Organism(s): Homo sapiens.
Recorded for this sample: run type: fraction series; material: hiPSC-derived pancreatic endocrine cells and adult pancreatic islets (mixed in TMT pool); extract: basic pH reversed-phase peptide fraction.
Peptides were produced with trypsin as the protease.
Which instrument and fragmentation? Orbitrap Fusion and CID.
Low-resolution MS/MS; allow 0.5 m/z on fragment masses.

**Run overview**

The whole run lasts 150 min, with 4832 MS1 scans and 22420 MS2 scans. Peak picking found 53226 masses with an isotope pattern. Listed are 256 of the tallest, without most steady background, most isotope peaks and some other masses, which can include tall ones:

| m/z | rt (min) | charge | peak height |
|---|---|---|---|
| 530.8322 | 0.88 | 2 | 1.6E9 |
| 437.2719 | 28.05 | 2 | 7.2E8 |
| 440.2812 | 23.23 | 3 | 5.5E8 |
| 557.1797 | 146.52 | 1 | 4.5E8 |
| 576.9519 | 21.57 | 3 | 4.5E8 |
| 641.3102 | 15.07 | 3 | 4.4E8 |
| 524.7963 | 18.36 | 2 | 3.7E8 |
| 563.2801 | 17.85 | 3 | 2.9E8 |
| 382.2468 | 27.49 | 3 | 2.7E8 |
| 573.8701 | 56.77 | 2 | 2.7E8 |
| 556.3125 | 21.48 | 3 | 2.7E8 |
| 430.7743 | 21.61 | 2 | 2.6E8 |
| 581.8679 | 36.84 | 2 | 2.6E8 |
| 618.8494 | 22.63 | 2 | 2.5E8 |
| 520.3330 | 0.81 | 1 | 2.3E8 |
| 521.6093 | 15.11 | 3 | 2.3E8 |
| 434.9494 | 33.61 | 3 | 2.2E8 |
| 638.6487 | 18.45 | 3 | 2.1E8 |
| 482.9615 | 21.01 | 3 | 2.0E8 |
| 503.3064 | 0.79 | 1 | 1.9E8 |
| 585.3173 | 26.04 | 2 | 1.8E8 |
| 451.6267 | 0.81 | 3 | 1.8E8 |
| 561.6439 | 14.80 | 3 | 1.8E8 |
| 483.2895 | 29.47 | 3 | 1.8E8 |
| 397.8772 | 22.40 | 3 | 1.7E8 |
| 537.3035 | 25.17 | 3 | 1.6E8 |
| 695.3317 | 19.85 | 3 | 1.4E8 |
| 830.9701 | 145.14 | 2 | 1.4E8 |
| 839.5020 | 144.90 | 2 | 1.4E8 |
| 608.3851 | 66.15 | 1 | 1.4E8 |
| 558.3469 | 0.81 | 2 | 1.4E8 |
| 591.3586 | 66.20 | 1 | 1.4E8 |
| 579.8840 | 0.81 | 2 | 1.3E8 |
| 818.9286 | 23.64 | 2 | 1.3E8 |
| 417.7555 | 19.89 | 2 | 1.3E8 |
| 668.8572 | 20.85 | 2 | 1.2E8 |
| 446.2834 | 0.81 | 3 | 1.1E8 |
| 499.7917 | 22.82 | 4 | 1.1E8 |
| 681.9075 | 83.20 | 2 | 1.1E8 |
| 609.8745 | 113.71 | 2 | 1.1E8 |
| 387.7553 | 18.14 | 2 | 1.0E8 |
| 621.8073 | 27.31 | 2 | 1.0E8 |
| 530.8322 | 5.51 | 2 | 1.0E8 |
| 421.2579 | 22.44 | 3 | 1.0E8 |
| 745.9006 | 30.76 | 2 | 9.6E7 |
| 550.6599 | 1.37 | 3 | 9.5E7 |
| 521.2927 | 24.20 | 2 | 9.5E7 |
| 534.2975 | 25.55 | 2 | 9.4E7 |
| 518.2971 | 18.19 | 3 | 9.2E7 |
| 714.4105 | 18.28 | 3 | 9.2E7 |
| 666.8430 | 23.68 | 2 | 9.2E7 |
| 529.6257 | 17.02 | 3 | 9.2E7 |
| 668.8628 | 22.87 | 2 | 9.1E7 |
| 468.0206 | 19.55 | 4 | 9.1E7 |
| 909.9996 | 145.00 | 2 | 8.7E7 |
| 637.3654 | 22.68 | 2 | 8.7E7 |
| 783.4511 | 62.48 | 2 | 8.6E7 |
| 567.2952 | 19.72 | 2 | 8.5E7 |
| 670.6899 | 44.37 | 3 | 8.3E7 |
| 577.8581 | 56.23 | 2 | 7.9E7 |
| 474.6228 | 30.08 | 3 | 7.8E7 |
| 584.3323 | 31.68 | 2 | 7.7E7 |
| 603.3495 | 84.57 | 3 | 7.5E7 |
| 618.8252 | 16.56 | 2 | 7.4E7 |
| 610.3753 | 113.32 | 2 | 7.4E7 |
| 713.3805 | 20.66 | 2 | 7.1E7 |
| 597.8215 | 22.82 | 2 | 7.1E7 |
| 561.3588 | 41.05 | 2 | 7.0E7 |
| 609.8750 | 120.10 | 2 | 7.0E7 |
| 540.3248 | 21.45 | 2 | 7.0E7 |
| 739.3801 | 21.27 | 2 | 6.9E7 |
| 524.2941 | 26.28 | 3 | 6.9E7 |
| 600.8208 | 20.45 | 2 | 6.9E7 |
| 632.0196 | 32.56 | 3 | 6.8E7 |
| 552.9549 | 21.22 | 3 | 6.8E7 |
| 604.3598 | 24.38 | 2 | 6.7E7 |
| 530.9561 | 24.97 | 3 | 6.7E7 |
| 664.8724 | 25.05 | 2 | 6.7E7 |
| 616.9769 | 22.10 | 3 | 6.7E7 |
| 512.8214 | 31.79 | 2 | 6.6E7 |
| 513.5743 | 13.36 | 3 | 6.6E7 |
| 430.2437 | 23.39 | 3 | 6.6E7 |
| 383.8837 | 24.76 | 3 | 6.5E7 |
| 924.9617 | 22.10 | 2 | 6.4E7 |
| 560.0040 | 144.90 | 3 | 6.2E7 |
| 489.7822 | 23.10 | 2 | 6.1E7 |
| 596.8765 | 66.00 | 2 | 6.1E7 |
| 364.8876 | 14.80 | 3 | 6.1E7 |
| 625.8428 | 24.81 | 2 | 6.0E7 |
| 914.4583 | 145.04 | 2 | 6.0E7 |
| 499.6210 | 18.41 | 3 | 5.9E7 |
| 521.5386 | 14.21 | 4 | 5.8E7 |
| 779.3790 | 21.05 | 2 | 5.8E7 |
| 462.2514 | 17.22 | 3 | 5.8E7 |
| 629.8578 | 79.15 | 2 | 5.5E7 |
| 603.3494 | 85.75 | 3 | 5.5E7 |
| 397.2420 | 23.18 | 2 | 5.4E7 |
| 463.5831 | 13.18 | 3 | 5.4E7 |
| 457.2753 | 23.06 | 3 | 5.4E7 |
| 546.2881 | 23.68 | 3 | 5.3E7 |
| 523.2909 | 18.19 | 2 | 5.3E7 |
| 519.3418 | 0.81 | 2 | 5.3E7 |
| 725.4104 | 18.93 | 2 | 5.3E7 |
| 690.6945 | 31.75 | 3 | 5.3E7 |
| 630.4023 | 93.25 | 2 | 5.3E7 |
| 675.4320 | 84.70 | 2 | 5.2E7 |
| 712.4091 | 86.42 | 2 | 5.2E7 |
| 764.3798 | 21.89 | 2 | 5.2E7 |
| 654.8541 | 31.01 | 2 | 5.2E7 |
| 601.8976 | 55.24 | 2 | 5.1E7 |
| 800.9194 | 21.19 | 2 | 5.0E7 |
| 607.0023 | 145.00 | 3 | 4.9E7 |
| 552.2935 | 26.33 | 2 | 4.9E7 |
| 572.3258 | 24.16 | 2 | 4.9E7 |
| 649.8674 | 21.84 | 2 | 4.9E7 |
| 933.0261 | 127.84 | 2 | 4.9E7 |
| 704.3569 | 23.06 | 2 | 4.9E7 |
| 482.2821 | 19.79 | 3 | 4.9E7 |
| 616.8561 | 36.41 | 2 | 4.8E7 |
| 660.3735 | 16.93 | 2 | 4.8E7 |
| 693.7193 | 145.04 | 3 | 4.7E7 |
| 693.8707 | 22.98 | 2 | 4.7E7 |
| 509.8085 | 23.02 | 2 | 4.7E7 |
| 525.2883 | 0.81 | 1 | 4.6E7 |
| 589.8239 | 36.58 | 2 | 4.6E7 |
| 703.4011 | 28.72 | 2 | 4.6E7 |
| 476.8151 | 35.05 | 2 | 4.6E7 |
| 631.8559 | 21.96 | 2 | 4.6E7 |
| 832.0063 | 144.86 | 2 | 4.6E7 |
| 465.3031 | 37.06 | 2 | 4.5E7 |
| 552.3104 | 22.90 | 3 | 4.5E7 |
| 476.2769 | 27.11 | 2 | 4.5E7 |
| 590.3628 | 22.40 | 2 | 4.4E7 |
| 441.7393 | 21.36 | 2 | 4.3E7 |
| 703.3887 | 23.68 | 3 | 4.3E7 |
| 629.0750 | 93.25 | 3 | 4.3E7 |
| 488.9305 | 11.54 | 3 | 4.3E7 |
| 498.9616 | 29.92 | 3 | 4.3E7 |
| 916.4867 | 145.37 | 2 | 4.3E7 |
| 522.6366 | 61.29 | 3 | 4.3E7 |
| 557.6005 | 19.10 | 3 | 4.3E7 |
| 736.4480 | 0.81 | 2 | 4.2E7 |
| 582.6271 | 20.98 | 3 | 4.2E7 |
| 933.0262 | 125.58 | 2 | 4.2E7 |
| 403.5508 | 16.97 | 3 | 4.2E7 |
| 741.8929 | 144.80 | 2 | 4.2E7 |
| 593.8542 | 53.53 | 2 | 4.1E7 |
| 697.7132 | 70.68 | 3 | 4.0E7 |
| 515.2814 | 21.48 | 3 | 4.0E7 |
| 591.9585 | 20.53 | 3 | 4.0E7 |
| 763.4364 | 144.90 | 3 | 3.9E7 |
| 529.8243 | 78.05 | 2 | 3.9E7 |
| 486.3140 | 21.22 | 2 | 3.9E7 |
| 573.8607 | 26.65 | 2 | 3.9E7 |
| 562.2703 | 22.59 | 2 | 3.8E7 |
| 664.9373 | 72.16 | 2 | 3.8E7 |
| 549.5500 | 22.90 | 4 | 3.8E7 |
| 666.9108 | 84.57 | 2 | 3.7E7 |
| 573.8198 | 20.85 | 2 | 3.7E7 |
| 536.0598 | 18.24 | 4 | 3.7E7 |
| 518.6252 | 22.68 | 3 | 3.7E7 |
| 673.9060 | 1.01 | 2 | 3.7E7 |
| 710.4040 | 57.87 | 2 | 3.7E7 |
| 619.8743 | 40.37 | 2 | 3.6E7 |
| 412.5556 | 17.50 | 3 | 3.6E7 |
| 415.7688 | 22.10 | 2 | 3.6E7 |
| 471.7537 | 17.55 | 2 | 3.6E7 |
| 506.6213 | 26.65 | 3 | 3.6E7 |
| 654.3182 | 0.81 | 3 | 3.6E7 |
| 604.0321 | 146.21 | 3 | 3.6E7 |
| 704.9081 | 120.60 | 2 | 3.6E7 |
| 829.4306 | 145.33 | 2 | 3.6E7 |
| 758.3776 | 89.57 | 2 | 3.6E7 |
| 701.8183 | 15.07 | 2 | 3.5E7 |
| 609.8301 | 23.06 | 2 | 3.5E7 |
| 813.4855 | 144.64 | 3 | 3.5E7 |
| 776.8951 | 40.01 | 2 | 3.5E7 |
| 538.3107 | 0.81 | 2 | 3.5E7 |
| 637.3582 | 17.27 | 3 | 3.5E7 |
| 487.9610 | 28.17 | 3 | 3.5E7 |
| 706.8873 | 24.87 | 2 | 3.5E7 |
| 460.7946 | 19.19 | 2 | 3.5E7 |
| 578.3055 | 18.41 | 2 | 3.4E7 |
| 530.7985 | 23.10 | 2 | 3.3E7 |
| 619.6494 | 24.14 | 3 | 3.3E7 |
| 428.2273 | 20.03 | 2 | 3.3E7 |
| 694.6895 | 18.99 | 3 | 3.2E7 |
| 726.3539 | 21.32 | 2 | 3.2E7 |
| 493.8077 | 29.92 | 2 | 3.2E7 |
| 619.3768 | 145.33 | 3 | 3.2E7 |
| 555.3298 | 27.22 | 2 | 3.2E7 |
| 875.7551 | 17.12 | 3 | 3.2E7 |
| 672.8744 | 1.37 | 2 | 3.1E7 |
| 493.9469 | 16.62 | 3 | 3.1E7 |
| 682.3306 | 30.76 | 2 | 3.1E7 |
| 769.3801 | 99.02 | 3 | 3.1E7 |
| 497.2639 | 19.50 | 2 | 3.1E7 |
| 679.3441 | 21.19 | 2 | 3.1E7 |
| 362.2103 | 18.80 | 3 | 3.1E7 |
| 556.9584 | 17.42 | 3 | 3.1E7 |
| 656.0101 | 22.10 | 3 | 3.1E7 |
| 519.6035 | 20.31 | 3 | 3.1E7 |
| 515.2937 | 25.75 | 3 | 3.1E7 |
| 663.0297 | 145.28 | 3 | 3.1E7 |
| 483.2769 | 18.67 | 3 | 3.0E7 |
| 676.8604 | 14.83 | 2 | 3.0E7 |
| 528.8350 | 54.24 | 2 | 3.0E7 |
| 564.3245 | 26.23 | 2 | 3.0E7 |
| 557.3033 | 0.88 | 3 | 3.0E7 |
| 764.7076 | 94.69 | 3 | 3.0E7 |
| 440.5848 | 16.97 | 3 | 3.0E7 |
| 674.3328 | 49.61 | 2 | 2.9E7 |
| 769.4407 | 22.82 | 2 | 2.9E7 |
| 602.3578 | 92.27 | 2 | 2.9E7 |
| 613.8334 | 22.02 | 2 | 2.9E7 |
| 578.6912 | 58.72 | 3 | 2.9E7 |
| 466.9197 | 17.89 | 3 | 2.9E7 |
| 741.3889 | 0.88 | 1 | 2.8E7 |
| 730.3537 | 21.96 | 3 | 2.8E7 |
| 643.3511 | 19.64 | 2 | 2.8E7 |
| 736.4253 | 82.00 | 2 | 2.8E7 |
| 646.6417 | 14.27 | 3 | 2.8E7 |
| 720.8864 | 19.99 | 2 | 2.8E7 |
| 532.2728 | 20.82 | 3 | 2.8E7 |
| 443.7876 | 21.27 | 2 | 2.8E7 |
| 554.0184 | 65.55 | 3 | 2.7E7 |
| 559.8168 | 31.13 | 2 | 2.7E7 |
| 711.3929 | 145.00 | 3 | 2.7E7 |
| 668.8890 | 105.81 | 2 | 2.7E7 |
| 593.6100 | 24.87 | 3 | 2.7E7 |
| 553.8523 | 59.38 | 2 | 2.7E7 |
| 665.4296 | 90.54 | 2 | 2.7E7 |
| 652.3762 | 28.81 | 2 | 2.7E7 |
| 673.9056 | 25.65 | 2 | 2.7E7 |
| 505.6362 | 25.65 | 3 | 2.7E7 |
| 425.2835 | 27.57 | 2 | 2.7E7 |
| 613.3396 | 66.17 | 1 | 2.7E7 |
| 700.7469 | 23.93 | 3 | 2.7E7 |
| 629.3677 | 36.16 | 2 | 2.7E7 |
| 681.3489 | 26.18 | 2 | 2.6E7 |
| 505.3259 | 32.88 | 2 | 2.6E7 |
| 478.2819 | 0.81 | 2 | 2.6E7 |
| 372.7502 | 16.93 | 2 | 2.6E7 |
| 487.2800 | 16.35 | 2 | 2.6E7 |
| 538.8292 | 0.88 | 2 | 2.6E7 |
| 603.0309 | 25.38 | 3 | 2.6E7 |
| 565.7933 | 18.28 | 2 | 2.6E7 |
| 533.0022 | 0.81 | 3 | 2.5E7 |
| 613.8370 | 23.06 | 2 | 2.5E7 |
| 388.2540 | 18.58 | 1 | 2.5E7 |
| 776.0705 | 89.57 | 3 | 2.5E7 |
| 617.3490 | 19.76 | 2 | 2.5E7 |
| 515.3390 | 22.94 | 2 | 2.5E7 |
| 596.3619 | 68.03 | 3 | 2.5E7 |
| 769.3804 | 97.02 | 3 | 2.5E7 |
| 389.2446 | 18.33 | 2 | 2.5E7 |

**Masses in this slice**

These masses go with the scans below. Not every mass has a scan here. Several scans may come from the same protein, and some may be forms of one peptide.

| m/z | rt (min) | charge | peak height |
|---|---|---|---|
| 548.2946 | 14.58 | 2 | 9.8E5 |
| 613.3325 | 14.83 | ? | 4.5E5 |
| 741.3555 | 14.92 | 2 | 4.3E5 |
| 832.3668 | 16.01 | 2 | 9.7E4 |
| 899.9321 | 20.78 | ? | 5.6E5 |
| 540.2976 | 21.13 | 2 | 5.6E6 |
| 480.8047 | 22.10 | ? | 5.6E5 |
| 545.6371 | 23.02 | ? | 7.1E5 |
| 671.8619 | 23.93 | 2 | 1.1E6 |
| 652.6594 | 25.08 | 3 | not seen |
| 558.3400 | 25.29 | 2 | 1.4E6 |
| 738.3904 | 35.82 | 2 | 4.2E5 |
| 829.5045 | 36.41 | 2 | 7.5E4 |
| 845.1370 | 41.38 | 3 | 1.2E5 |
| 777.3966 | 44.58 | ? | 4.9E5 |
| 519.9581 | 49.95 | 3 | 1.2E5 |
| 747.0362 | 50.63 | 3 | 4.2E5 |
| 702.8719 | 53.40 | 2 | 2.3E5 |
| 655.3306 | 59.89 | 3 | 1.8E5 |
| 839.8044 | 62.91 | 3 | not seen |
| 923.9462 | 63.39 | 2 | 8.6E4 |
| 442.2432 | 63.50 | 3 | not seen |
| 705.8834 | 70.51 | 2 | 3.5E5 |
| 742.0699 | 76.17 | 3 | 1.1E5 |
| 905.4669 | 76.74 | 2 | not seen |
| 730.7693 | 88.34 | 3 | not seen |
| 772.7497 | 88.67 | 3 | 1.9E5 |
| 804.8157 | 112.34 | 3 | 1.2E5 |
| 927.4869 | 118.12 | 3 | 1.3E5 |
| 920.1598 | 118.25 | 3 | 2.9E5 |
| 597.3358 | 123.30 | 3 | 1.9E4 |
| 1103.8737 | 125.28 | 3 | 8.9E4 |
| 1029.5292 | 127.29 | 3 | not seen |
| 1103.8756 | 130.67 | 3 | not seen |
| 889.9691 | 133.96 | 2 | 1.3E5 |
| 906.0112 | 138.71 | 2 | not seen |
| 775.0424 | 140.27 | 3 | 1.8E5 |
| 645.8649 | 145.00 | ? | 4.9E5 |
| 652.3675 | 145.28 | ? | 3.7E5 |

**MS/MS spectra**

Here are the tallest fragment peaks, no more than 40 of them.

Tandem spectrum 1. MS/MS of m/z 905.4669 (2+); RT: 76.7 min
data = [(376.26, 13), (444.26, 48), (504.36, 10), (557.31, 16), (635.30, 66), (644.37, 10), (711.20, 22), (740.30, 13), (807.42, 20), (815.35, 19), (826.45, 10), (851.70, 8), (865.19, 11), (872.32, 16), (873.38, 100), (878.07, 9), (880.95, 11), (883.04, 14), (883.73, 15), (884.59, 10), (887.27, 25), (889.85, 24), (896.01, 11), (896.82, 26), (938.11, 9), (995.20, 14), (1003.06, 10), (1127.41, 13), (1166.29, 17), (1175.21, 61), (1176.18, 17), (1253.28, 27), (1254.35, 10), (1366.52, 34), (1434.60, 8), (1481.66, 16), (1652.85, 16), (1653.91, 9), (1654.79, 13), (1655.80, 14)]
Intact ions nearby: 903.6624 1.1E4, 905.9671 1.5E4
Proposed peptide: [TMT6plex]-VDISGNGMGDMGAK[TMT6plex]
Confidence: 0.99
Other contenders: n/a
Ions assigned: 376.26 y1, 504.36 y3, 635.30 y4, 807.42 y6, 995.20 y8, 1166.29 y10, 1253.28 y11, 1366.52 y12, 1481.66 y13, 444.26 b2, 557.31 b3, 644.37 b4, 815.35 b6, 872.32 b7, 1175.21 b10, 1434.60 b13, 1176.18 b10 iso1, 1254.35 y11 iso1

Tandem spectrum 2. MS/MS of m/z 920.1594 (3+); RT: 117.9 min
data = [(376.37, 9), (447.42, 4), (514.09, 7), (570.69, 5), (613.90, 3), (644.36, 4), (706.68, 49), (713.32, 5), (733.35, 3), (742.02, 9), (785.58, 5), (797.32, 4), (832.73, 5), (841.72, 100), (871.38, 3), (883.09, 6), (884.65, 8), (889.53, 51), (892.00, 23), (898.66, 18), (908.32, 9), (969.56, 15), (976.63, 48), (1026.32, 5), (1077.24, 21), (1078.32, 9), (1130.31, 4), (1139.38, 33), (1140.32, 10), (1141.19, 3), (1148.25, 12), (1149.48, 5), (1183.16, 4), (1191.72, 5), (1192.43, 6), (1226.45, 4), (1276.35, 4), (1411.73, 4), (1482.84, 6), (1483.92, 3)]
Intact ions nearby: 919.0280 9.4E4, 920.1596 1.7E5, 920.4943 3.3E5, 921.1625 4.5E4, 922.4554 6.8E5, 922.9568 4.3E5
Proposed peptide: [TMT6plex]-QVQEAIAGISNAAQATSPTDEAK[TMT6plex]
Confidence: 0.99
Other contenders: n/a
Ions assigned: 376.37 y1, 447.42 y2, 889.53 y6, 976.63 y7, 785.58 b5, 898.66 b6, 969.56 b7, 1139.38 b9, 1411.73 b12, 706.68 b12^2+, 1482.84 b13, 742.02 b13^2+, 841.72 b15^2+, 892.00 b16^2+, 871.38 y6-18, 883.09 b16-18^2+, 1183.16 b22-18^2+, 1140.32 b9 iso1, 1483.92 b13 iso1

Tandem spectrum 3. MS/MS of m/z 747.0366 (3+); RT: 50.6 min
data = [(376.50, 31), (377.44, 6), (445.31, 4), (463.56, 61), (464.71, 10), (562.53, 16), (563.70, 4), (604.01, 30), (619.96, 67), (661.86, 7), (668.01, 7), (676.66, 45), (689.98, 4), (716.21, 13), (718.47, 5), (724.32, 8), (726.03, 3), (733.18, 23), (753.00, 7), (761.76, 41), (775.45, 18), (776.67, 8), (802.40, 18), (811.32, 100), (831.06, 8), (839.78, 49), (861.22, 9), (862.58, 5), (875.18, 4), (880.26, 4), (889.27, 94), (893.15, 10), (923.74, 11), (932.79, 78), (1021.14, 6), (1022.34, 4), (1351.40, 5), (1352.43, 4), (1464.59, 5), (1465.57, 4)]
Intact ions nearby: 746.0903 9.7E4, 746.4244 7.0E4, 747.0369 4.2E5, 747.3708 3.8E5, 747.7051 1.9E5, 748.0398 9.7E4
Proposed peptide: not identified

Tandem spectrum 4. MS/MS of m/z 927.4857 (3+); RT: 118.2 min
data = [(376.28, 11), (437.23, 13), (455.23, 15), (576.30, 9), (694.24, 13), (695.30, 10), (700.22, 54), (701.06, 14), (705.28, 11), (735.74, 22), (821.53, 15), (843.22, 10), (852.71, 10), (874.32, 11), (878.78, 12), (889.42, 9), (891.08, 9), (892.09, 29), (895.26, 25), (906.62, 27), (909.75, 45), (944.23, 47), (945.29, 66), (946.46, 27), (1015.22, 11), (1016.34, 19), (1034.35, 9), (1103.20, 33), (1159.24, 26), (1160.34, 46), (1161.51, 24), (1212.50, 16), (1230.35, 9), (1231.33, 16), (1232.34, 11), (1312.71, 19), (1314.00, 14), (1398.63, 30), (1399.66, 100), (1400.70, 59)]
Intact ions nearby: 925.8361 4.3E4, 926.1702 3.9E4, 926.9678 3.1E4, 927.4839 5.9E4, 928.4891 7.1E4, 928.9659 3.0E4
Proposed peptide: [TMT6plex]-QVQEAIAGISNAAQATSPTDEAK[TMT6plex] with a sodium ion in place of a proton (+21.982 Da); the site is not settled
Confidence: 0.40
Other contenders: n/a
Ions assigned: 376.28 y1, 576.30 y3, 821.53 y14^2+, 906.62 y16^2+, 1212.50 y22^2+, 892.09 b16^2+, 1103.20 b20^2+, 1034.35 y19^2+ or b19^2+

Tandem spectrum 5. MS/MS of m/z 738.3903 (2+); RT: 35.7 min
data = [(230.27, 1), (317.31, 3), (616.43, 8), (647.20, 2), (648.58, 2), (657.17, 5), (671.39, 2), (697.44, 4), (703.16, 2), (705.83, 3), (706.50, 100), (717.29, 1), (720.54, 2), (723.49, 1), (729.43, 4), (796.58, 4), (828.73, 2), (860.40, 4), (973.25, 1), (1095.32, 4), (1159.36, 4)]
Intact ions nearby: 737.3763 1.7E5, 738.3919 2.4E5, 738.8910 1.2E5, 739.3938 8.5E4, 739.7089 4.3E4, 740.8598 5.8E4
Proposed peptide: [TMT6plex]-SPGM[Oxidation]LEPLGSSR
Confidence: 0.60
Other contenders: n/a
Ions assigned: 616.43 y6, 1159.36 y11, 317.31 b1, 860.40 b6, 729.43 precursor-18^2+

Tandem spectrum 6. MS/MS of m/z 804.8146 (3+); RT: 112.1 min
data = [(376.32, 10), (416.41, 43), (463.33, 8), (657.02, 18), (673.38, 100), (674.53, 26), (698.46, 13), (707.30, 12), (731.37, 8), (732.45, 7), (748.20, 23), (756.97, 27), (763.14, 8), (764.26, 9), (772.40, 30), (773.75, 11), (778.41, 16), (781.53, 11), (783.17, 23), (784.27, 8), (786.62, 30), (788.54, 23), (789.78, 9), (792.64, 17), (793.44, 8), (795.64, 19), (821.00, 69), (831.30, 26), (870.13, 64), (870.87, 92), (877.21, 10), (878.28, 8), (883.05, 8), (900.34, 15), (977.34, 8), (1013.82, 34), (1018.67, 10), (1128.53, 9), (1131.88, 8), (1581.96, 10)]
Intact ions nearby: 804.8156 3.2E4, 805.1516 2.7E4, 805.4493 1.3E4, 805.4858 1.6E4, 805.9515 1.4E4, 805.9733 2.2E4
Proposed peptide: [TMT6plex]-K[TMT6plex]EN[Deamidated]GPVVETVQVPLSK[TMT6plex]
Confidence: 0.98
Other contenders: n/a
Ions assigned: 376.32 y1, 463.33 y2, 673.38 y4, 772.40 y5, 900.34 y6, 763.14 y12^2+, 1581.96 y13, 831.30 b3, 416.41 b3^2+, 657.02 b8^2+, 707.30 b9^2+, 756.97 b10^2+, 821.00 b11^2+, 870.87 b12^2+, 698.46 b2-18 or b9-18^2+, 748.20 b10-18^2+ or b10-17^2+, 674.53 y4 iso1

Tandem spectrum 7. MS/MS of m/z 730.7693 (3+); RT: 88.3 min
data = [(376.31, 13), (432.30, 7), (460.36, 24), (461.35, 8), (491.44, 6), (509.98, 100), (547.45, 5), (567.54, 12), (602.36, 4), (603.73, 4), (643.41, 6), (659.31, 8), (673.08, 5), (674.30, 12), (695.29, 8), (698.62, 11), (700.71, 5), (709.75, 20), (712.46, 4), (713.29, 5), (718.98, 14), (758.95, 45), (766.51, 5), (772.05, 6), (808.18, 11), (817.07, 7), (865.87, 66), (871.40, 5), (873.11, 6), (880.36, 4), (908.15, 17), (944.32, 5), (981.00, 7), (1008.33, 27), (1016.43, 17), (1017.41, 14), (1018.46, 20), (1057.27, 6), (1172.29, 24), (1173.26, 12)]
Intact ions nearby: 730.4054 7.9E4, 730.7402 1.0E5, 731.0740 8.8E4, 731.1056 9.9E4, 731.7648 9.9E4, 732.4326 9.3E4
Proposed peptide: [TMT6plex]-SDQVITAIN[Deamidated]GIK[TMT6plex]DK[TMT6plex]
Confidence: 0.99
Other contenders: n/a
Ions assigned: 376.31 y1, 1018.46 y5, 509.98 y5^2+, 567.54 y6^2+, 709.75 y9^2+, 766.51 y10^2+, 432.30 b2, 944.32 b7, 1172.29 b9, 908.15 b13^2+, 659.31 b4 or y8^2+, 1173.26 b9 iso1

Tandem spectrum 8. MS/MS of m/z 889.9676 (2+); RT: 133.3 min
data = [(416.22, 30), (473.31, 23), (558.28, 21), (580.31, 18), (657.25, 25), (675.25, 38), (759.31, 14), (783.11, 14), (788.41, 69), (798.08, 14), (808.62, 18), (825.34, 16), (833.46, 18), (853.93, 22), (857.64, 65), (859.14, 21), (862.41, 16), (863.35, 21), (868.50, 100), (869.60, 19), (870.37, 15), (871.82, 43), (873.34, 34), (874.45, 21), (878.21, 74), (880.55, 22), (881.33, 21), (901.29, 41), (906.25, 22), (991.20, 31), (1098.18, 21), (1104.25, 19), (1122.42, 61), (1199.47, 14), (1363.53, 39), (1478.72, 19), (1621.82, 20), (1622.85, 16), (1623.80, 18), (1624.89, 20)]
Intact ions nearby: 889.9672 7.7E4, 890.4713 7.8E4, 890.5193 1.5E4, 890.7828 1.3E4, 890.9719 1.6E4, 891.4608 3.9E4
Proposed peptide: [TMT6plex]-ADMQILPVSGEFSR
Confidence: 0.90
Other contenders: n/a
Ions assigned: 878.21 y8, 991.20 y9, 1104.25 y10, 1363.53 y12, 1478.72 y13, 416.22 b2, 675.25 b4, 788.41 b5, 901.29 b6, 657.25 b4-18, 873.34 a6

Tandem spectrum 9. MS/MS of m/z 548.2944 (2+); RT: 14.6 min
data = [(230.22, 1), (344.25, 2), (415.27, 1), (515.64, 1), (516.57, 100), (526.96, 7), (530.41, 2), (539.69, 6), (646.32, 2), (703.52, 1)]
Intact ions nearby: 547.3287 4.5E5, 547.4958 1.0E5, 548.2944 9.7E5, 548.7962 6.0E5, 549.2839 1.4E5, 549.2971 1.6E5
Proposed peptide: [TMT6plex]-YGPVM[Oxidation]QR
Confidence: 0.90
Other contenders: n/a
Ions assigned: no ion series assigned

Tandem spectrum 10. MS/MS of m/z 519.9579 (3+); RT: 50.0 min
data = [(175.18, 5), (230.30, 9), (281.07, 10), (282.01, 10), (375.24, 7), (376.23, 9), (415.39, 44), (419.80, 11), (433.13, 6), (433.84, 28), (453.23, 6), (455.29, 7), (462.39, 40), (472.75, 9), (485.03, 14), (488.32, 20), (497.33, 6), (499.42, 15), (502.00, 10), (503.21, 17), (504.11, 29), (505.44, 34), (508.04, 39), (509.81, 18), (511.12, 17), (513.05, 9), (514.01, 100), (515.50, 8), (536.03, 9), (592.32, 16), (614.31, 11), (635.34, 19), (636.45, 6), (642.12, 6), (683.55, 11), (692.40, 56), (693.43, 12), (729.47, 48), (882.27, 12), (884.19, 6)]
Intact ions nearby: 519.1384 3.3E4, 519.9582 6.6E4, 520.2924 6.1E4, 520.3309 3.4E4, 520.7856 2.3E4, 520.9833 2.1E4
Proposed peptide: [TMT6plex]-TPSVDHGFLVTR
Confidence: 0.99
Other contenders: n/a
Ions assigned: 175.18 y1, 375.24 y3, 488.32 y4, 635.34 y5, 415.39 y7^2+, 472.75 y8^2+, 729.47 b5, 433.84 b6^2+, 462.39 b7^2+, 536.03 b8^2+, 592.32 b9^2+, 642.12 b10^2+, 497.33 b3-18, 453.23 b7-18^2+, 683.55 b11-18^2+, 614.31 b4 or y11^2+, 692.40 y6 or b11^2+, 514.01 precursor-18^3+, 636.45 y5 iso1

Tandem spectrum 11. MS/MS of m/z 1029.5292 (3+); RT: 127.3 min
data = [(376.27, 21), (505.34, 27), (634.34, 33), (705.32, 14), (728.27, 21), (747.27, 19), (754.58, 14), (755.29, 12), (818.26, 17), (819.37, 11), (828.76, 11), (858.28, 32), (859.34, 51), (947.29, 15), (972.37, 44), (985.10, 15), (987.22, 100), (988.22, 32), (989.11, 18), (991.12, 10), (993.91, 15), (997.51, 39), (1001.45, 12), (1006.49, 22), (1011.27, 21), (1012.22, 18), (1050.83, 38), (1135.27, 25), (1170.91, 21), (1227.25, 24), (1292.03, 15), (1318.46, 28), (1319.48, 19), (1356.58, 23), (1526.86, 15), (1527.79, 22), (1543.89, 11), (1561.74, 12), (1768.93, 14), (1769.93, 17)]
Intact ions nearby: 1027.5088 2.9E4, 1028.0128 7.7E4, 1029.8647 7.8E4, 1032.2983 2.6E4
Proposed peptide: [TMT6plex]-AC[Carbamidomethyl]IANVEPNQTVEINEQEALEEK[TMT6plex]
Confidence: 0.90
Other contenders: n/a
Ions assigned: 376.27 y1, 505.34 y2, 634.34 y3, 747.27 y4, 818.26 y5, 947.29 y6, 1318.46 y9, 1050.83 y16^2+, 858.28 b6, 987.22 b7, 1526.86 b12, 828.76 b13^2+, 1768.93 b14, 1006.49 b16^2+, 1135.27 b18^2+, 1170.91 b19^2+, 1227.25 b20^2+, 1292.03 b21^2+, 1356.58 b22^2+, 705.32 b11-18^2+, 997.51 b16-18^2+, 819.37 y5 iso1, 988.22 b7 iso1, 1319.48 y9 iso1, 1769.93 b14 iso1

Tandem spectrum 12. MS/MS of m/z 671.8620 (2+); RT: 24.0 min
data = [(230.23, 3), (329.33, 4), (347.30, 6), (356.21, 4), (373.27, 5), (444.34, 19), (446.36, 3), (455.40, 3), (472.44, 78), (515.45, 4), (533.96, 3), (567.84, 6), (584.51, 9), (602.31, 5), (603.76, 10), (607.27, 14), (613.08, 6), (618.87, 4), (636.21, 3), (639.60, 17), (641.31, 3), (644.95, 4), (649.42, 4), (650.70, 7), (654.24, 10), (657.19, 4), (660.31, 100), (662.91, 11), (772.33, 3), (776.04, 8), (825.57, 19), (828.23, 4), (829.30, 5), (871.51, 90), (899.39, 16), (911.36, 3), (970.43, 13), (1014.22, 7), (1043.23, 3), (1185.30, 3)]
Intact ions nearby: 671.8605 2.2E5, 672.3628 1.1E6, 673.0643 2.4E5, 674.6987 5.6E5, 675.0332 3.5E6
Proposed peptide: [TMT6plex]-VDASGPDVPTR
Confidence: 0.99
Other contenders: n/a
Ions assigned: 373.27 y3, 472.44 y4, 828.23 y8, 899.39 y9, 329.33 b1, 444.34 b2, 515.45 b3, 602.31 b4, 871.51 b7, 970.43 b8, 356.21 y3-17, 455.40 y4-17, 584.51 b4-18, 641.31 b5-18, 662.91 precursor-18^2+

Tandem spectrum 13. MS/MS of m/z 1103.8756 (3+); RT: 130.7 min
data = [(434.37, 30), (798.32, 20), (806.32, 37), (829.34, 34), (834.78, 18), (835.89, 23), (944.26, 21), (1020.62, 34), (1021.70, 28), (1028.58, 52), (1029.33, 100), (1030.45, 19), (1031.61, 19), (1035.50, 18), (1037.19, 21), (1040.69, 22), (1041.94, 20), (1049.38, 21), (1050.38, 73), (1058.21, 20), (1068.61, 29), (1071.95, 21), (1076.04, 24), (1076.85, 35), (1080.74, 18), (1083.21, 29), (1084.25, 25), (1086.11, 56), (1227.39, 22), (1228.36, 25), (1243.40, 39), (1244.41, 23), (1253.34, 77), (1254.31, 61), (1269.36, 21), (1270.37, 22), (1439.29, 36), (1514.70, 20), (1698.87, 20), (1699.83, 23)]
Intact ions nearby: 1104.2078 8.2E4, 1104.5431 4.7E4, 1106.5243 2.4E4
Proposed peptide: unidentified

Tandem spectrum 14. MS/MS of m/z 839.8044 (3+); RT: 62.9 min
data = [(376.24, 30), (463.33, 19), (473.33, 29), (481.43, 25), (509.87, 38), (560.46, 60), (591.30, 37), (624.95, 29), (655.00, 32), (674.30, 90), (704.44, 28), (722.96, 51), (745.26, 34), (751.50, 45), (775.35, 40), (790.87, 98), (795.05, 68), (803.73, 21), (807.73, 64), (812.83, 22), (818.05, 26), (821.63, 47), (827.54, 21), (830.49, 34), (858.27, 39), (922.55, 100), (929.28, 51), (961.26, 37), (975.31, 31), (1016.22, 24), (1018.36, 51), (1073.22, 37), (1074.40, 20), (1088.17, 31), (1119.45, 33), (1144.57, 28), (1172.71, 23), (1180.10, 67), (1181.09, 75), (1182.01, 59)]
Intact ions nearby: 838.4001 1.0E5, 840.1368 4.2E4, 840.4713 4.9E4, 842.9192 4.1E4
Proposed peptide: [TMT6plex]-SGQGDALASGPVETGPMK[TMT6plex]K[TMT6plex]
Confidence: 0.99
Other contenders: n/a
Ions assigned: 376.24 y1, 961.26 y4, 481.43 y4^2+, 1018.36 y5, 509.87 y5^2+, 1119.45 y6, 624.95 y7^2+, 722.96 y9^2+, 751.50 y10^2+, 795.05 y11^2+, 830.49 y12^2+, 922.55 y14^2+, 745.26 b6, 858.27 b7, 929.28 b8, 1016.22 b9, 1073.22 b10, 827.54 b16^2+, 674.30 b5 or y8^2+, 1074.40 b10 iso1

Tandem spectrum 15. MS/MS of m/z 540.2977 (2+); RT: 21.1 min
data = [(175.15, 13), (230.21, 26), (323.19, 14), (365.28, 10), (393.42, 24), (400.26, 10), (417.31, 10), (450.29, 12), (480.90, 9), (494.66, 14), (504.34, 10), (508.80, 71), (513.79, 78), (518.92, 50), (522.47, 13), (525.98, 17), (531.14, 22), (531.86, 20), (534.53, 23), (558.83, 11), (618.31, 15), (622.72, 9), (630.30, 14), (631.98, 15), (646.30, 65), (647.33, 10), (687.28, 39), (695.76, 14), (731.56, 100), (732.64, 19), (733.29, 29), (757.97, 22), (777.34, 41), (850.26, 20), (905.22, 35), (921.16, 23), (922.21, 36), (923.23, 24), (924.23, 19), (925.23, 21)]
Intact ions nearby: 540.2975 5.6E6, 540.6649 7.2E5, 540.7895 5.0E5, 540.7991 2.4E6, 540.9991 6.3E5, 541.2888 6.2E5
Proposed peptide: [TMT6plex]-YGPVMQR
Confidence: 0.99
Other contenders: n/a
Ions assigned: 175.15 y1, 630.30 y5, 687.28 y6, 450.29 b2, 646.30 b4, 777.34 b5, 365.28 a1, 618.31 a4, 531.14 precursor-18^2+, 647.33 b4 iso1

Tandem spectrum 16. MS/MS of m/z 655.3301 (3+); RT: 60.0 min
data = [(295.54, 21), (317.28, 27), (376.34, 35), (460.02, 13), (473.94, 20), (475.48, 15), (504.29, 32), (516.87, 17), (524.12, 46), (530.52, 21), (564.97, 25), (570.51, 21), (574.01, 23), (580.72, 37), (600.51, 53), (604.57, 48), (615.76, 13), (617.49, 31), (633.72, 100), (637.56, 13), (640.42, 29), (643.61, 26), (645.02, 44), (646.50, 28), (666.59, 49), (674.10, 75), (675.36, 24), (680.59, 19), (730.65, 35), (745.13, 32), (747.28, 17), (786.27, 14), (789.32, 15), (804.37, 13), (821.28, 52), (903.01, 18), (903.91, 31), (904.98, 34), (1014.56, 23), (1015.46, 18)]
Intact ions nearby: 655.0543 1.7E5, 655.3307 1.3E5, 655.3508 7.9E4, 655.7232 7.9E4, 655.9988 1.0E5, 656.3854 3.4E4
Proposed peptide: [TMT6plex]-HGMDEFISANPC[Carbamidomethyl]K[TMT6plex]
Confidence: 0.95
Other contenders: n/a
Ions assigned: 376.34 y1, 317.28 y3^2+, 747.28 y4, 473.94 b6^2+, 530.52 b7^2+, 574.01 b8^2+, 666.59 b10^2+, 564.97 b8-18^2+, 600.51 b9-18^2+

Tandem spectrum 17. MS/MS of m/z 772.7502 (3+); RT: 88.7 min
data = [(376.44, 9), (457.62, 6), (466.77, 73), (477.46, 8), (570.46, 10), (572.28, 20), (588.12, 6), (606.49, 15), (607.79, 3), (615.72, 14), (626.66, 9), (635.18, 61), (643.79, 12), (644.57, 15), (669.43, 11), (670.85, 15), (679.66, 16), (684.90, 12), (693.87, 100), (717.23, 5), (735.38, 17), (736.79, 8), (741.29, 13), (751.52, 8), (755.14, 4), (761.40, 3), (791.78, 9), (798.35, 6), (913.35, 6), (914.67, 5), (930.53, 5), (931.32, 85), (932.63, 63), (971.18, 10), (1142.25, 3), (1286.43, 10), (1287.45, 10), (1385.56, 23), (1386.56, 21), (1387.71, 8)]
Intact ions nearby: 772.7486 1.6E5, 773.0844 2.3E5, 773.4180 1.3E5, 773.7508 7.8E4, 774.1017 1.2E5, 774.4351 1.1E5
Proposed peptide: [TMT6plex]-GALVVEDNDSGVPVEETK[TMT6plex]
Confidence: 0.99
Other contenders: n/a
Ions assigned: 376.44 y1, 477.46 y2, 735.38 y4, 931.32 y6, 588.12 y9^2+, 570.46 b4, 669.43 b5, 798.35 b6, 572.28 b9^2+, 615.72 b10^2+, 1286.43 b11, 643.79 b11^2+, 1385.56 b12, 791.78 b14^2+, 717.23 y4-18, 635.18 b11-18^2+, 606.49 y3 or b10-18^2+, 971.18 b17^2+ or y16-18^2+, 1287.45 b11 iso1, 1386.56 b12 iso1

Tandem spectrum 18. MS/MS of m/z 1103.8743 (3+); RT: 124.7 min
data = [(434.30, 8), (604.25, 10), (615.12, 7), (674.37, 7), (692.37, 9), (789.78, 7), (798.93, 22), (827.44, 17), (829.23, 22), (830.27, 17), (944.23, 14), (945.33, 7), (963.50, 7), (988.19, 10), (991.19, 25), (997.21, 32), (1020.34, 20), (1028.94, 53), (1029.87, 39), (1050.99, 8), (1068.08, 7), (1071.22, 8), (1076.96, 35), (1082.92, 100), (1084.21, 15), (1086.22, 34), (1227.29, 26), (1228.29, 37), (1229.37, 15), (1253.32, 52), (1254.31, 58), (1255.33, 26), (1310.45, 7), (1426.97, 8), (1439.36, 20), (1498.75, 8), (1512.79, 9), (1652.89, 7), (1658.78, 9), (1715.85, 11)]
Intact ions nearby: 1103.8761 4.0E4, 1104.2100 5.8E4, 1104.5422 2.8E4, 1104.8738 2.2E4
Proposed peptide: [TMT6plex]-GFP[Oxidation]GPP[Oxidation]GPDGLP[Oxidation]GSM[Oxidation]GPP[Oxidation]GTPSVDHGFLVTR
Confidence: 0.30
Other contenders: n/a
Ions assigned: 692.37 y6, 829.23 y7, 944.23 y8, 1227.29 y11, 1498.75 y14, 1028.94 y20^2+, 604.25 b4, 1253.32 b11, 991.19 b19^2+, 674.37 y6-18, 1310.45 y12-18, 1020.34 y20-17^2+ or y20-18^2+, 945.33 y8 iso1

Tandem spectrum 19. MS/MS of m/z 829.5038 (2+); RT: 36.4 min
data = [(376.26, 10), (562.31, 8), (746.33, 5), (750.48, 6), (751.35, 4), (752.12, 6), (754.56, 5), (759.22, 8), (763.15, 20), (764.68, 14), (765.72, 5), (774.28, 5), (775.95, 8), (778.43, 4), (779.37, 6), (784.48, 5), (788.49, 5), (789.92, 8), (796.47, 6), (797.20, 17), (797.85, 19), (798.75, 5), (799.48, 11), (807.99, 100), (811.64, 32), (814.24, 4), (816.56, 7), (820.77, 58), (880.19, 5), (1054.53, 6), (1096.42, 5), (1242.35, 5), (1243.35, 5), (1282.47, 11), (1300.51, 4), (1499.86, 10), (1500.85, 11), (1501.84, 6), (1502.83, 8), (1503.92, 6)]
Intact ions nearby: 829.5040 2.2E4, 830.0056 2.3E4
Proposed peptide: [TMT6plex]-LREQQLVGEK[TMT6plex]
Confidence: 0.65
Other contenders: n/a
Ions assigned: 376.26 y1, 562.31 y3, 774.28 y5, 1282.47 b9, 820.77 precursor-18^2+

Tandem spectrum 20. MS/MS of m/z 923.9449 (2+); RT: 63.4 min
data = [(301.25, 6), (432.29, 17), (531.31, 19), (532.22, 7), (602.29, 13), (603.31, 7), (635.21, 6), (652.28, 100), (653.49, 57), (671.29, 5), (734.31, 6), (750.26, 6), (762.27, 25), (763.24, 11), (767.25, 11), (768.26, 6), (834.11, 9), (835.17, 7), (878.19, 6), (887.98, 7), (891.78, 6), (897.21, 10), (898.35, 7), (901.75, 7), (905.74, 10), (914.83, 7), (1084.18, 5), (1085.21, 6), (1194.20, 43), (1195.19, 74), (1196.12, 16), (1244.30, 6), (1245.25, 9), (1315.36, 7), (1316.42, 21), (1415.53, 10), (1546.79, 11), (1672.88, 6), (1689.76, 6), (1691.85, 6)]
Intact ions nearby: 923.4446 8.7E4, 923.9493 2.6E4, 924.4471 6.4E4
Proposed peptide: unassigned

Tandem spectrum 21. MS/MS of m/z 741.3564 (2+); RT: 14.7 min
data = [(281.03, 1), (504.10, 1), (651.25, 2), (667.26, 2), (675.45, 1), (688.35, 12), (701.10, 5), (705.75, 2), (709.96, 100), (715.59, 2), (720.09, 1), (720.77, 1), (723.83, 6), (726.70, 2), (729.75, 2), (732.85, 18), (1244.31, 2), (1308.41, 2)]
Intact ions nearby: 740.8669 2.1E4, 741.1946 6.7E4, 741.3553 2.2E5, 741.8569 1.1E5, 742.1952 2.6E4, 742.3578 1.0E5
Proposed peptide: [TMT6plex]-INQM[Oxidation]VC[Carbamidomethyl]NSDR
Confidence: 0.60
Other contenders: n/a
Ions assigned: no ion series assigned

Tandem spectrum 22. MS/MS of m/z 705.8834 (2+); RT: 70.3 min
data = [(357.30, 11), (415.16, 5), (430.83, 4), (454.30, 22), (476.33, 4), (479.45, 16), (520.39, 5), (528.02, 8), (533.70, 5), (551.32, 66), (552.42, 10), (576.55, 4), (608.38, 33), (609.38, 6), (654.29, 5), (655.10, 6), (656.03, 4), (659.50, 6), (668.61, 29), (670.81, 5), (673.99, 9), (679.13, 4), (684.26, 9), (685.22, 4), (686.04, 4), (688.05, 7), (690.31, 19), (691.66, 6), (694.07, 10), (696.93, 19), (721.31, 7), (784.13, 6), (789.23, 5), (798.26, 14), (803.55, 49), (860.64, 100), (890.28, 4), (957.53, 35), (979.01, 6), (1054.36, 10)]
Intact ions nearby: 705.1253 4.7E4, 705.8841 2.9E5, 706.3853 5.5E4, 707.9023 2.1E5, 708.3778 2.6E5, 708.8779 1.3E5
Proposed peptide: [TMT6plex]-QAGGFLGPPPPSG
Confidence: 0.90
Other contenders: n/a
Ions assigned: 357.30 y4, 454.30 y5, 551.32 y6, 608.38 y7, 721.31 y8, 690.31 b5, 803.55 b6, 860.64 b7, 957.53 b8, 696.93 precursor-18^2+, 552.42 y6 iso1, 609.38 y7 iso1

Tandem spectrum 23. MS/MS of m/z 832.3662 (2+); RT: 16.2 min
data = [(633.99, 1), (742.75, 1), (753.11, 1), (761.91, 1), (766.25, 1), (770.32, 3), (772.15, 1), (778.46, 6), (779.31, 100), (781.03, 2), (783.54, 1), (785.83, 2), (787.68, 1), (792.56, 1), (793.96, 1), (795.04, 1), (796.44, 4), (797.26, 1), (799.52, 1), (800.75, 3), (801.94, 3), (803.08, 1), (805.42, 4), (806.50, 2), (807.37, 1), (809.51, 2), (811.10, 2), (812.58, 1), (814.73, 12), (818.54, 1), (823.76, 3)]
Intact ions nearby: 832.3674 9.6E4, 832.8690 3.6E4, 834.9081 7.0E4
Proposed peptide: no reliable match

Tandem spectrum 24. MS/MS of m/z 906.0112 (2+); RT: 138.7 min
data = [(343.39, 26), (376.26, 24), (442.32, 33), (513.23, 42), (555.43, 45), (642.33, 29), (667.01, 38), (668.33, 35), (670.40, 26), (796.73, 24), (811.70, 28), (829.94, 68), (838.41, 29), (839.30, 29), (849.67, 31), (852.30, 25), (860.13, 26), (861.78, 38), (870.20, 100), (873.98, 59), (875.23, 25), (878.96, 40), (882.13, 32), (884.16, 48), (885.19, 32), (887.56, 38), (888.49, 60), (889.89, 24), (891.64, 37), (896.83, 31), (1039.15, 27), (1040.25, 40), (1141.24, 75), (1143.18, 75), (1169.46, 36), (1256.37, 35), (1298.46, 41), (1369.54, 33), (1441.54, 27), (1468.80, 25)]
Proposed peptide: [TMT6plex]-LVLLGADEEEPQLR
Confidence: 0.99
Other contenders: n/a
Ions assigned: 513.23 y4, 642.33 y5, 1143.18 y10, 1256.37 y11, 1369.54 y12, 1468.80 y13, 343.39 b1, 442.32 b2, 555.43 b3, 668.33 b4, 1169.46 b9, 1298.46 b10, 896.83 precursor-18^2+

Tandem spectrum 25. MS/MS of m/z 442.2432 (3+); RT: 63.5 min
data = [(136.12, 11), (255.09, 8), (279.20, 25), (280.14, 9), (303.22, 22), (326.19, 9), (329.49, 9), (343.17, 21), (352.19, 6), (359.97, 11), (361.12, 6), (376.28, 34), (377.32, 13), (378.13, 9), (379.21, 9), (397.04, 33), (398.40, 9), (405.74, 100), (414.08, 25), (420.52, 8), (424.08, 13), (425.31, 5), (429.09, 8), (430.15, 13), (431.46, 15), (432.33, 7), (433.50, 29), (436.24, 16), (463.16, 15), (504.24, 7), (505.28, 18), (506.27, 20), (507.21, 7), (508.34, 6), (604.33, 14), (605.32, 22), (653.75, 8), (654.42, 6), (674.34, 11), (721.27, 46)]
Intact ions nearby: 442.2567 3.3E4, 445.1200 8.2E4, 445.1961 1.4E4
Proposed peptide: [TMT6plex]-NDM[Oxidation]LTEK[TMT6plex]
Confidence: 0.75
Other contenders: n/a
Ions assigned: 376.28 y1, 505.28 y2, 436.24 precursor-18^3+

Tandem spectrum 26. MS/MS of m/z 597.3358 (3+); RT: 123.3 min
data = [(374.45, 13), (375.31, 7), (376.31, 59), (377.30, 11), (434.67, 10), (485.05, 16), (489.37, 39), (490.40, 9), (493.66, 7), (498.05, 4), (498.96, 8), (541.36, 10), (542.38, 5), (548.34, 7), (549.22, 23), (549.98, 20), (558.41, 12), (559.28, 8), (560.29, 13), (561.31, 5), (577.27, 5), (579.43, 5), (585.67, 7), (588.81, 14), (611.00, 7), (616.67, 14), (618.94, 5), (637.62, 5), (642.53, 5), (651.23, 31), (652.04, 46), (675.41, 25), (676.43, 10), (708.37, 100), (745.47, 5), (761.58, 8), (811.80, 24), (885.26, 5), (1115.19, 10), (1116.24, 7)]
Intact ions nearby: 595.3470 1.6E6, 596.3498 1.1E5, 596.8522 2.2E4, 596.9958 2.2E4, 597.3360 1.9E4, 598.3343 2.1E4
Proposed peptide: [TMT6plex]-C[Carbamidomethyl]AVPVETEWLK[TMT6plex]
Confidence: 0.99
Other contenders: n/a
Ions assigned: 376.31 y1, 489.37 y2, 675.41 y3, 560.29 b3, 493.66 b7^2+, 651.23 b9^2+, 708.37 b10^2+, 549.22 b8-18^2+, 642.53 b9-18^2+, 558.41 b8^2+ or y7-18^2+, 377.30 y1 iso1, 490.40 y2 iso1, 561.31 b3 iso1, 676.43 y3 iso1

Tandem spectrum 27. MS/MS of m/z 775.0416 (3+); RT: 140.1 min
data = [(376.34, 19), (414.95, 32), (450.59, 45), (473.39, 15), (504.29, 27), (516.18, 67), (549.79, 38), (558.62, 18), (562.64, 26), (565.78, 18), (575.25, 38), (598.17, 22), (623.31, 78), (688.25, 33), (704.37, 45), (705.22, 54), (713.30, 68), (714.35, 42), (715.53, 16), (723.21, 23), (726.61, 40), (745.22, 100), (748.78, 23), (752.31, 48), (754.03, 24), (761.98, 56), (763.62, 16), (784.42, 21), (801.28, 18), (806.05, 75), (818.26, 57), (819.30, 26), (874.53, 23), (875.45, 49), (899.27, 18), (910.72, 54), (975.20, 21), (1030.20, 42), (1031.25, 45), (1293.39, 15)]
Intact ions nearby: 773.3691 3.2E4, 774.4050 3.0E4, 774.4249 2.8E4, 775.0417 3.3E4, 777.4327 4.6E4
Proposed peptide: [Acetyl]-MDNSGK[TMT6plex]EAEAM[Oxidation]ALLAEAER
Confidence: 0.60
Other contenders: [Acetyl]-M[Oxidation]DNSGK[TMT6plex]EAEAMALLAEAER, 0.30
These differ only in where the modification sits.
Ions assigned (first sequence): 504.29 y4, 575.25 y5, 688.25 y6, 801.28 y7, 726.61 b11^2+, 761.98 b12^2+, 818.26 b13^2+, 910.72 b15^2+, 975.20 b16^2+, 784.42 y7-17

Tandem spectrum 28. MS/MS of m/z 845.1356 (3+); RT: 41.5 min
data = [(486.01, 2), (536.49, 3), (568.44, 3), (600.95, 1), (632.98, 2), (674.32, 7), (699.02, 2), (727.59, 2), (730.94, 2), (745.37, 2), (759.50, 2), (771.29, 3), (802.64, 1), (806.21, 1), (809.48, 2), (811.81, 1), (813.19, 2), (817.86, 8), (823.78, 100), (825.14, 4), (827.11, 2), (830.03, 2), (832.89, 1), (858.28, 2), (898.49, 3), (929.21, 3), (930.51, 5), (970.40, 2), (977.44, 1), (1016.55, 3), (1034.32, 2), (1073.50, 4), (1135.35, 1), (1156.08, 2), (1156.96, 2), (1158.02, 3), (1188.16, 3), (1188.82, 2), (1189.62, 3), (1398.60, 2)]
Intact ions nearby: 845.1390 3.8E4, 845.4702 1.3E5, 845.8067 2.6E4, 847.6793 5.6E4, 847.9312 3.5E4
Relative to scan 14, the neutral mass is about 15.99 Da heavier. Recurring here: scan 14's b6 and b10. Moved by the same mass, divided by the ion's charge: that scan's y10^2+ to 759.50, y14^2+ to 930.51.
Proposed peptide: [TMT6plex]-SGQGDALASGPVETGPM[Oxidation]K[TMT6plex]K[TMT6plex]
Confidence: 0.99
Other contenders: n/a
Ions assigned: 568.44 y6^2+, 759.50 y10^2+, 930.51 y14^2+, 674.32 b5, 745.37 b6, 1073.50 b10

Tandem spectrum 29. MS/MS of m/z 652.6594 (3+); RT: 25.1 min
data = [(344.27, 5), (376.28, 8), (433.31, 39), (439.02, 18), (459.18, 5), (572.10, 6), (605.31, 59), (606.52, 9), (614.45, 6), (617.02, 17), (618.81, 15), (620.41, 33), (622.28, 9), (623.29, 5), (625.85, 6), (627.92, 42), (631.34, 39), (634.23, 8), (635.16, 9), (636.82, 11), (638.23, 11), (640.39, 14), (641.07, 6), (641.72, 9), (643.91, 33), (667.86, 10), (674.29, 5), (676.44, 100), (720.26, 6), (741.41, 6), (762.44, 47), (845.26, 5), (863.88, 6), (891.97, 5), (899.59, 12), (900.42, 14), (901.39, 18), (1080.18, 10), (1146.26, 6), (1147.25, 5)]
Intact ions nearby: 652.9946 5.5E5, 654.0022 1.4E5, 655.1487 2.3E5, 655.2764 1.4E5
Proposed peptide: [TMT6plex]-NMFTNQDRN[Deamidated]GDGK[TMT6plex]
Confidence: 0.99
Other contenders: n/a
Ions assigned: 376.28 y1, 433.31 y2, 605.31 y4, 720.26 y5, 439.02 y6^2+, 741.41 y11^2+, 344.27 b1, 622.28 b3, 618.81 b8^2+, 676.44 b9^2+, 762.44 b11^2+

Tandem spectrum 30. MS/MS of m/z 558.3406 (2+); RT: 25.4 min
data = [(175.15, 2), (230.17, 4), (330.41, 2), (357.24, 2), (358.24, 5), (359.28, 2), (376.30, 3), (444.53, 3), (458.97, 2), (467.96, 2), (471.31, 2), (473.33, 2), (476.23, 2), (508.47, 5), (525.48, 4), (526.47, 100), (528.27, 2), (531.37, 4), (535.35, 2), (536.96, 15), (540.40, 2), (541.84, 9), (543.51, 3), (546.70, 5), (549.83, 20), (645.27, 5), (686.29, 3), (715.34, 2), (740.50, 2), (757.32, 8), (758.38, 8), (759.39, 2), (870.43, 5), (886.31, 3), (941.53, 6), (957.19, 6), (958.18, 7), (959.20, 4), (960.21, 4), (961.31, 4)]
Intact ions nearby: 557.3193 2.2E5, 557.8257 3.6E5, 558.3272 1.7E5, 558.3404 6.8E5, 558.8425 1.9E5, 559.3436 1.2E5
Proposed peptide: [TMT6plex]-QLGSAALAR
Confidence: 0.99
Other contenders: n/a
Ions assigned: 645.27 y7, 758.38 y8, 358.24 b1, 471.31 b2, 528.27 b3, 686.29 b5, 757.32 b6, 870.43 b7, 941.53 b8, 759.39 y8 iso1

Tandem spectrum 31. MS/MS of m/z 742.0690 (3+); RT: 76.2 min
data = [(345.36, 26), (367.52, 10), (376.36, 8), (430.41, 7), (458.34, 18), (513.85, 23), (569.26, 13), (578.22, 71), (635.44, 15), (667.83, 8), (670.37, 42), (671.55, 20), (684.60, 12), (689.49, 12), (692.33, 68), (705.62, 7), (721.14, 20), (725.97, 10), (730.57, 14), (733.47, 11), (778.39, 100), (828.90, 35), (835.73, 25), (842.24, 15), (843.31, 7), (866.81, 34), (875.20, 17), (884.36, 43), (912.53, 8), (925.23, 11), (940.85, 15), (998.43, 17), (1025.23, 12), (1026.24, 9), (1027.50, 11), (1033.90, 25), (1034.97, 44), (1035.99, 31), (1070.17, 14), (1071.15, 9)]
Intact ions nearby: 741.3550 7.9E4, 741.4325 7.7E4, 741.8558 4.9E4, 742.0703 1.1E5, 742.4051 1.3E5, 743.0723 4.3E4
Proposed peptide: [TMT6plex]-DLPN[Deamidated]GDIDEYEK[TMT6plex]K[TMT6plex]
Confidence: 0.95
Other contenders: n/a
Ions assigned: 376.36 y1, 733.47 y2, 635.44 y6^2+, 692.33 y7^2+, 778.39 y9^2+, 835.73 y10^2+, 884.36 y11^2+, 940.85 y12^2+, 458.34 b2, 670.37 b4, 842.24 b6, 925.23 b12^2+, 430.41 a2, 671.55 b4 iso1, 843.31 b6 iso1

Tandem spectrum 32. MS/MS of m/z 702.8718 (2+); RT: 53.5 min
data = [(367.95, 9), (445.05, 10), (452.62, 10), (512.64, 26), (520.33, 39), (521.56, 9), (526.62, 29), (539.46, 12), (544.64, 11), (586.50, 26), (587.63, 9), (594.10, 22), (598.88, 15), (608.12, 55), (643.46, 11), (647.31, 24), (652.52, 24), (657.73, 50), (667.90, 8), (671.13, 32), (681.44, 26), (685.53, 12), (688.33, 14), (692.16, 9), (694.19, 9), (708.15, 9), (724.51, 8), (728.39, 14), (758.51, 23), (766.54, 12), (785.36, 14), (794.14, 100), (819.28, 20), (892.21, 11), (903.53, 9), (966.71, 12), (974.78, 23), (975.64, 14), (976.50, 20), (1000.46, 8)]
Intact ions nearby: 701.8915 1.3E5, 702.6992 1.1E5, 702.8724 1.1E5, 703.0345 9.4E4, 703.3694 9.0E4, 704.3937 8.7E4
Proposed peptide: [TMT6plex]-AVADGDLEMVR
Confidence: 0.90
Other contenders: n/a
Ions assigned: 647.31 y5, 819.28 y7, 586.50 b4, 643.46 b5, 758.51 b6, 1000.46 b8, 694.19 precursor-18^2+, 587.63 b4 iso1

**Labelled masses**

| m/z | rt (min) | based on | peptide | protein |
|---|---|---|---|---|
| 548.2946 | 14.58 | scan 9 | [TMT6plex]-YGPVM[Oxidation]QR | NCKAP1 |
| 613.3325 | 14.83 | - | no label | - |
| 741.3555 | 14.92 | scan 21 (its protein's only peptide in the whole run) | [TMT6plex]-INQM[Oxidation]VC[Carbamidomethyl]NSDR (uncertain) | RB1, if the peptide is right (rests on one peptide) |
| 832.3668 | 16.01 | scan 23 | no label | - |
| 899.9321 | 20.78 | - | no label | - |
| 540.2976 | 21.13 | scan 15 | [TMT6plex]-YGPVMQR | NCKAP1 |
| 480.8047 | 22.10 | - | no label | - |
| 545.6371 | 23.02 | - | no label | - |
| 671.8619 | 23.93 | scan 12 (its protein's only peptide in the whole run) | [TMT6plex]-VDASGPDVPTR | GPC2 (rests on one peptide) |
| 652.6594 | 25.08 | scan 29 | [TMT6plex]-NMFTNQDRN[Deamidated]GDGK[TMT6plex] | FKBP9 (or a close relative) |
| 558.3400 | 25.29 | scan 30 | [TMT6plex]-QLGSAALAR | ARFGAP2 |
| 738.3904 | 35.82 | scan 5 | [TMT6plex]-SPGM[Oxidation]LEPLGSSR (uncertain) | SRRM2, if the peptide is right |
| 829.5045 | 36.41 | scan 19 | [TMT6plex]-LREQQLVGEK[TMT6plex] (uncertain) | DAG1, if the peptide is right |
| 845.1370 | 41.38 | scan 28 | [TMT6plex]-SGQGDALASGPVETGPM[Oxidation]K[TMT6plex]K[TMT6plex] | MTOR |
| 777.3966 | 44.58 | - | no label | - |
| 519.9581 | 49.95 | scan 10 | [TMT6plex]-TPSVDHGFLVTR | COL4A1 |
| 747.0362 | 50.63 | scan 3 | no label | - |
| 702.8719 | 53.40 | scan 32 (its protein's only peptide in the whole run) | [TMT6plex]-AVADGDLEMVR | ANKRD27 (rests on one peptide) |
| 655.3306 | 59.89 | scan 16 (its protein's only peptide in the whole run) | [TMT6plex]-HGMDEFISANPC[Carbamidomethyl]K[TMT6plex] | CADPS2 (rests on one peptide) |
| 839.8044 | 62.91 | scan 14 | [TMT6plex]-SGQGDALASGPVETGPMK[TMT6plex]K[TMT6plex] | MTOR |
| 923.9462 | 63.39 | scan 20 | no label | - |
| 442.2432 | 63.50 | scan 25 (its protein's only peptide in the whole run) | [TMT6plex]-NDM[Oxidation]LTEK[TMT6plex] (uncertain) | OMA1, if the peptide is right (rests on one peptide) |
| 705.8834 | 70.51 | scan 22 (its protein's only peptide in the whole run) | [TMT6plex]-QAGGFLGPPPPSG | TMCO1 (rests on one peptide) |
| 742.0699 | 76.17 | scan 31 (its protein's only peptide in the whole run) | [TMT6plex]-DLPN[Deamidated]GDIDEYEK[TMT6plex]K[TMT6plex] | DDX50 (rests on one peptide) |
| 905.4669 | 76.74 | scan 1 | [TMT6plex]-VDISGNGMGDMGAK[TMT6plex] | CARMIL1 |
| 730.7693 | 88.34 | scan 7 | [TMT6plex]-SDQVITAIN[Deamidated]GIK[TMT6plex]DK[TMT6plex] | PNPT1 |
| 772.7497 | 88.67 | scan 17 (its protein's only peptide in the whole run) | [TMT6plex]-GALVVEDNDSGVPVEETK[TMT6plex] | PUS7 (rests on one peptide) |
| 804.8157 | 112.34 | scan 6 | [TMT6plex]-K[TMT6plex]EN[Deamidated]GPVVETVQVPLSK[TMT6plex] | PNPT1 |
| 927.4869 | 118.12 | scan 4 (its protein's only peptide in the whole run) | [TMT6plex]-QVQEAIAGISNAAQATSPTDEAK[TMT6plex] with a sodium ion in place of a proton (+21.982 Da); the site is not settled (only a guess) | CTNNA2, if the peptide is right (rests on one peptide) |
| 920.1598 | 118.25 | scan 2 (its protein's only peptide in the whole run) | [TMT6plex]-QVQEAIAGISNAAQATSPTDEAK[TMT6plex] | CTNNA2 (rests on one peptide) |
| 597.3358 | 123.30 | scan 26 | [TMT6plex]-C[Carbamidomethyl]AVPVETEWLK[TMT6plex] | AHCTF1 |
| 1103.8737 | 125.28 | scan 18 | [TMT6plex]-GFP[Oxidation]GPP[Oxidation]GPDGLP[Oxidation]GSM[Oxidation]GPP[Oxidation]GTPSVDHGFLVTR (only a guess) | COL4A1, if the peptide is right |
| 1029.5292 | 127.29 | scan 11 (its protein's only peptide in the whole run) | [TMT6plex]-AC[Carbamidomethyl]IANVEPNQTVEINEQEALEEK[TMT6plex] | CENPO (rests on one peptide) |
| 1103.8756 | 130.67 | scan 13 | no label | - |
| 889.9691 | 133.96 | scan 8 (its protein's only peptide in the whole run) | [TMT6plex]-ADMQILPVSGEFSR | CHSY1 (rests on one peptide) |
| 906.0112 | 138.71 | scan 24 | [TMT6plex]-LVLLGADEEEPQLR | THTPA |
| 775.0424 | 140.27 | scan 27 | [Acetyl]-MDNSGK[TMT6plex]EAEAM[Oxidation]ALLAEAER (site uncertain) | NAPA |
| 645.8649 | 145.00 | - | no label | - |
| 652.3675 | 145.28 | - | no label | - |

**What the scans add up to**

- Scans 6 and 7: 2 peptides of Polyribonucleotide nucleotidyltransferase 1, mitochondrial (PNPT1, Q8TCS8). These scans cover residues 408-421 and 601-616 of its 783 residues.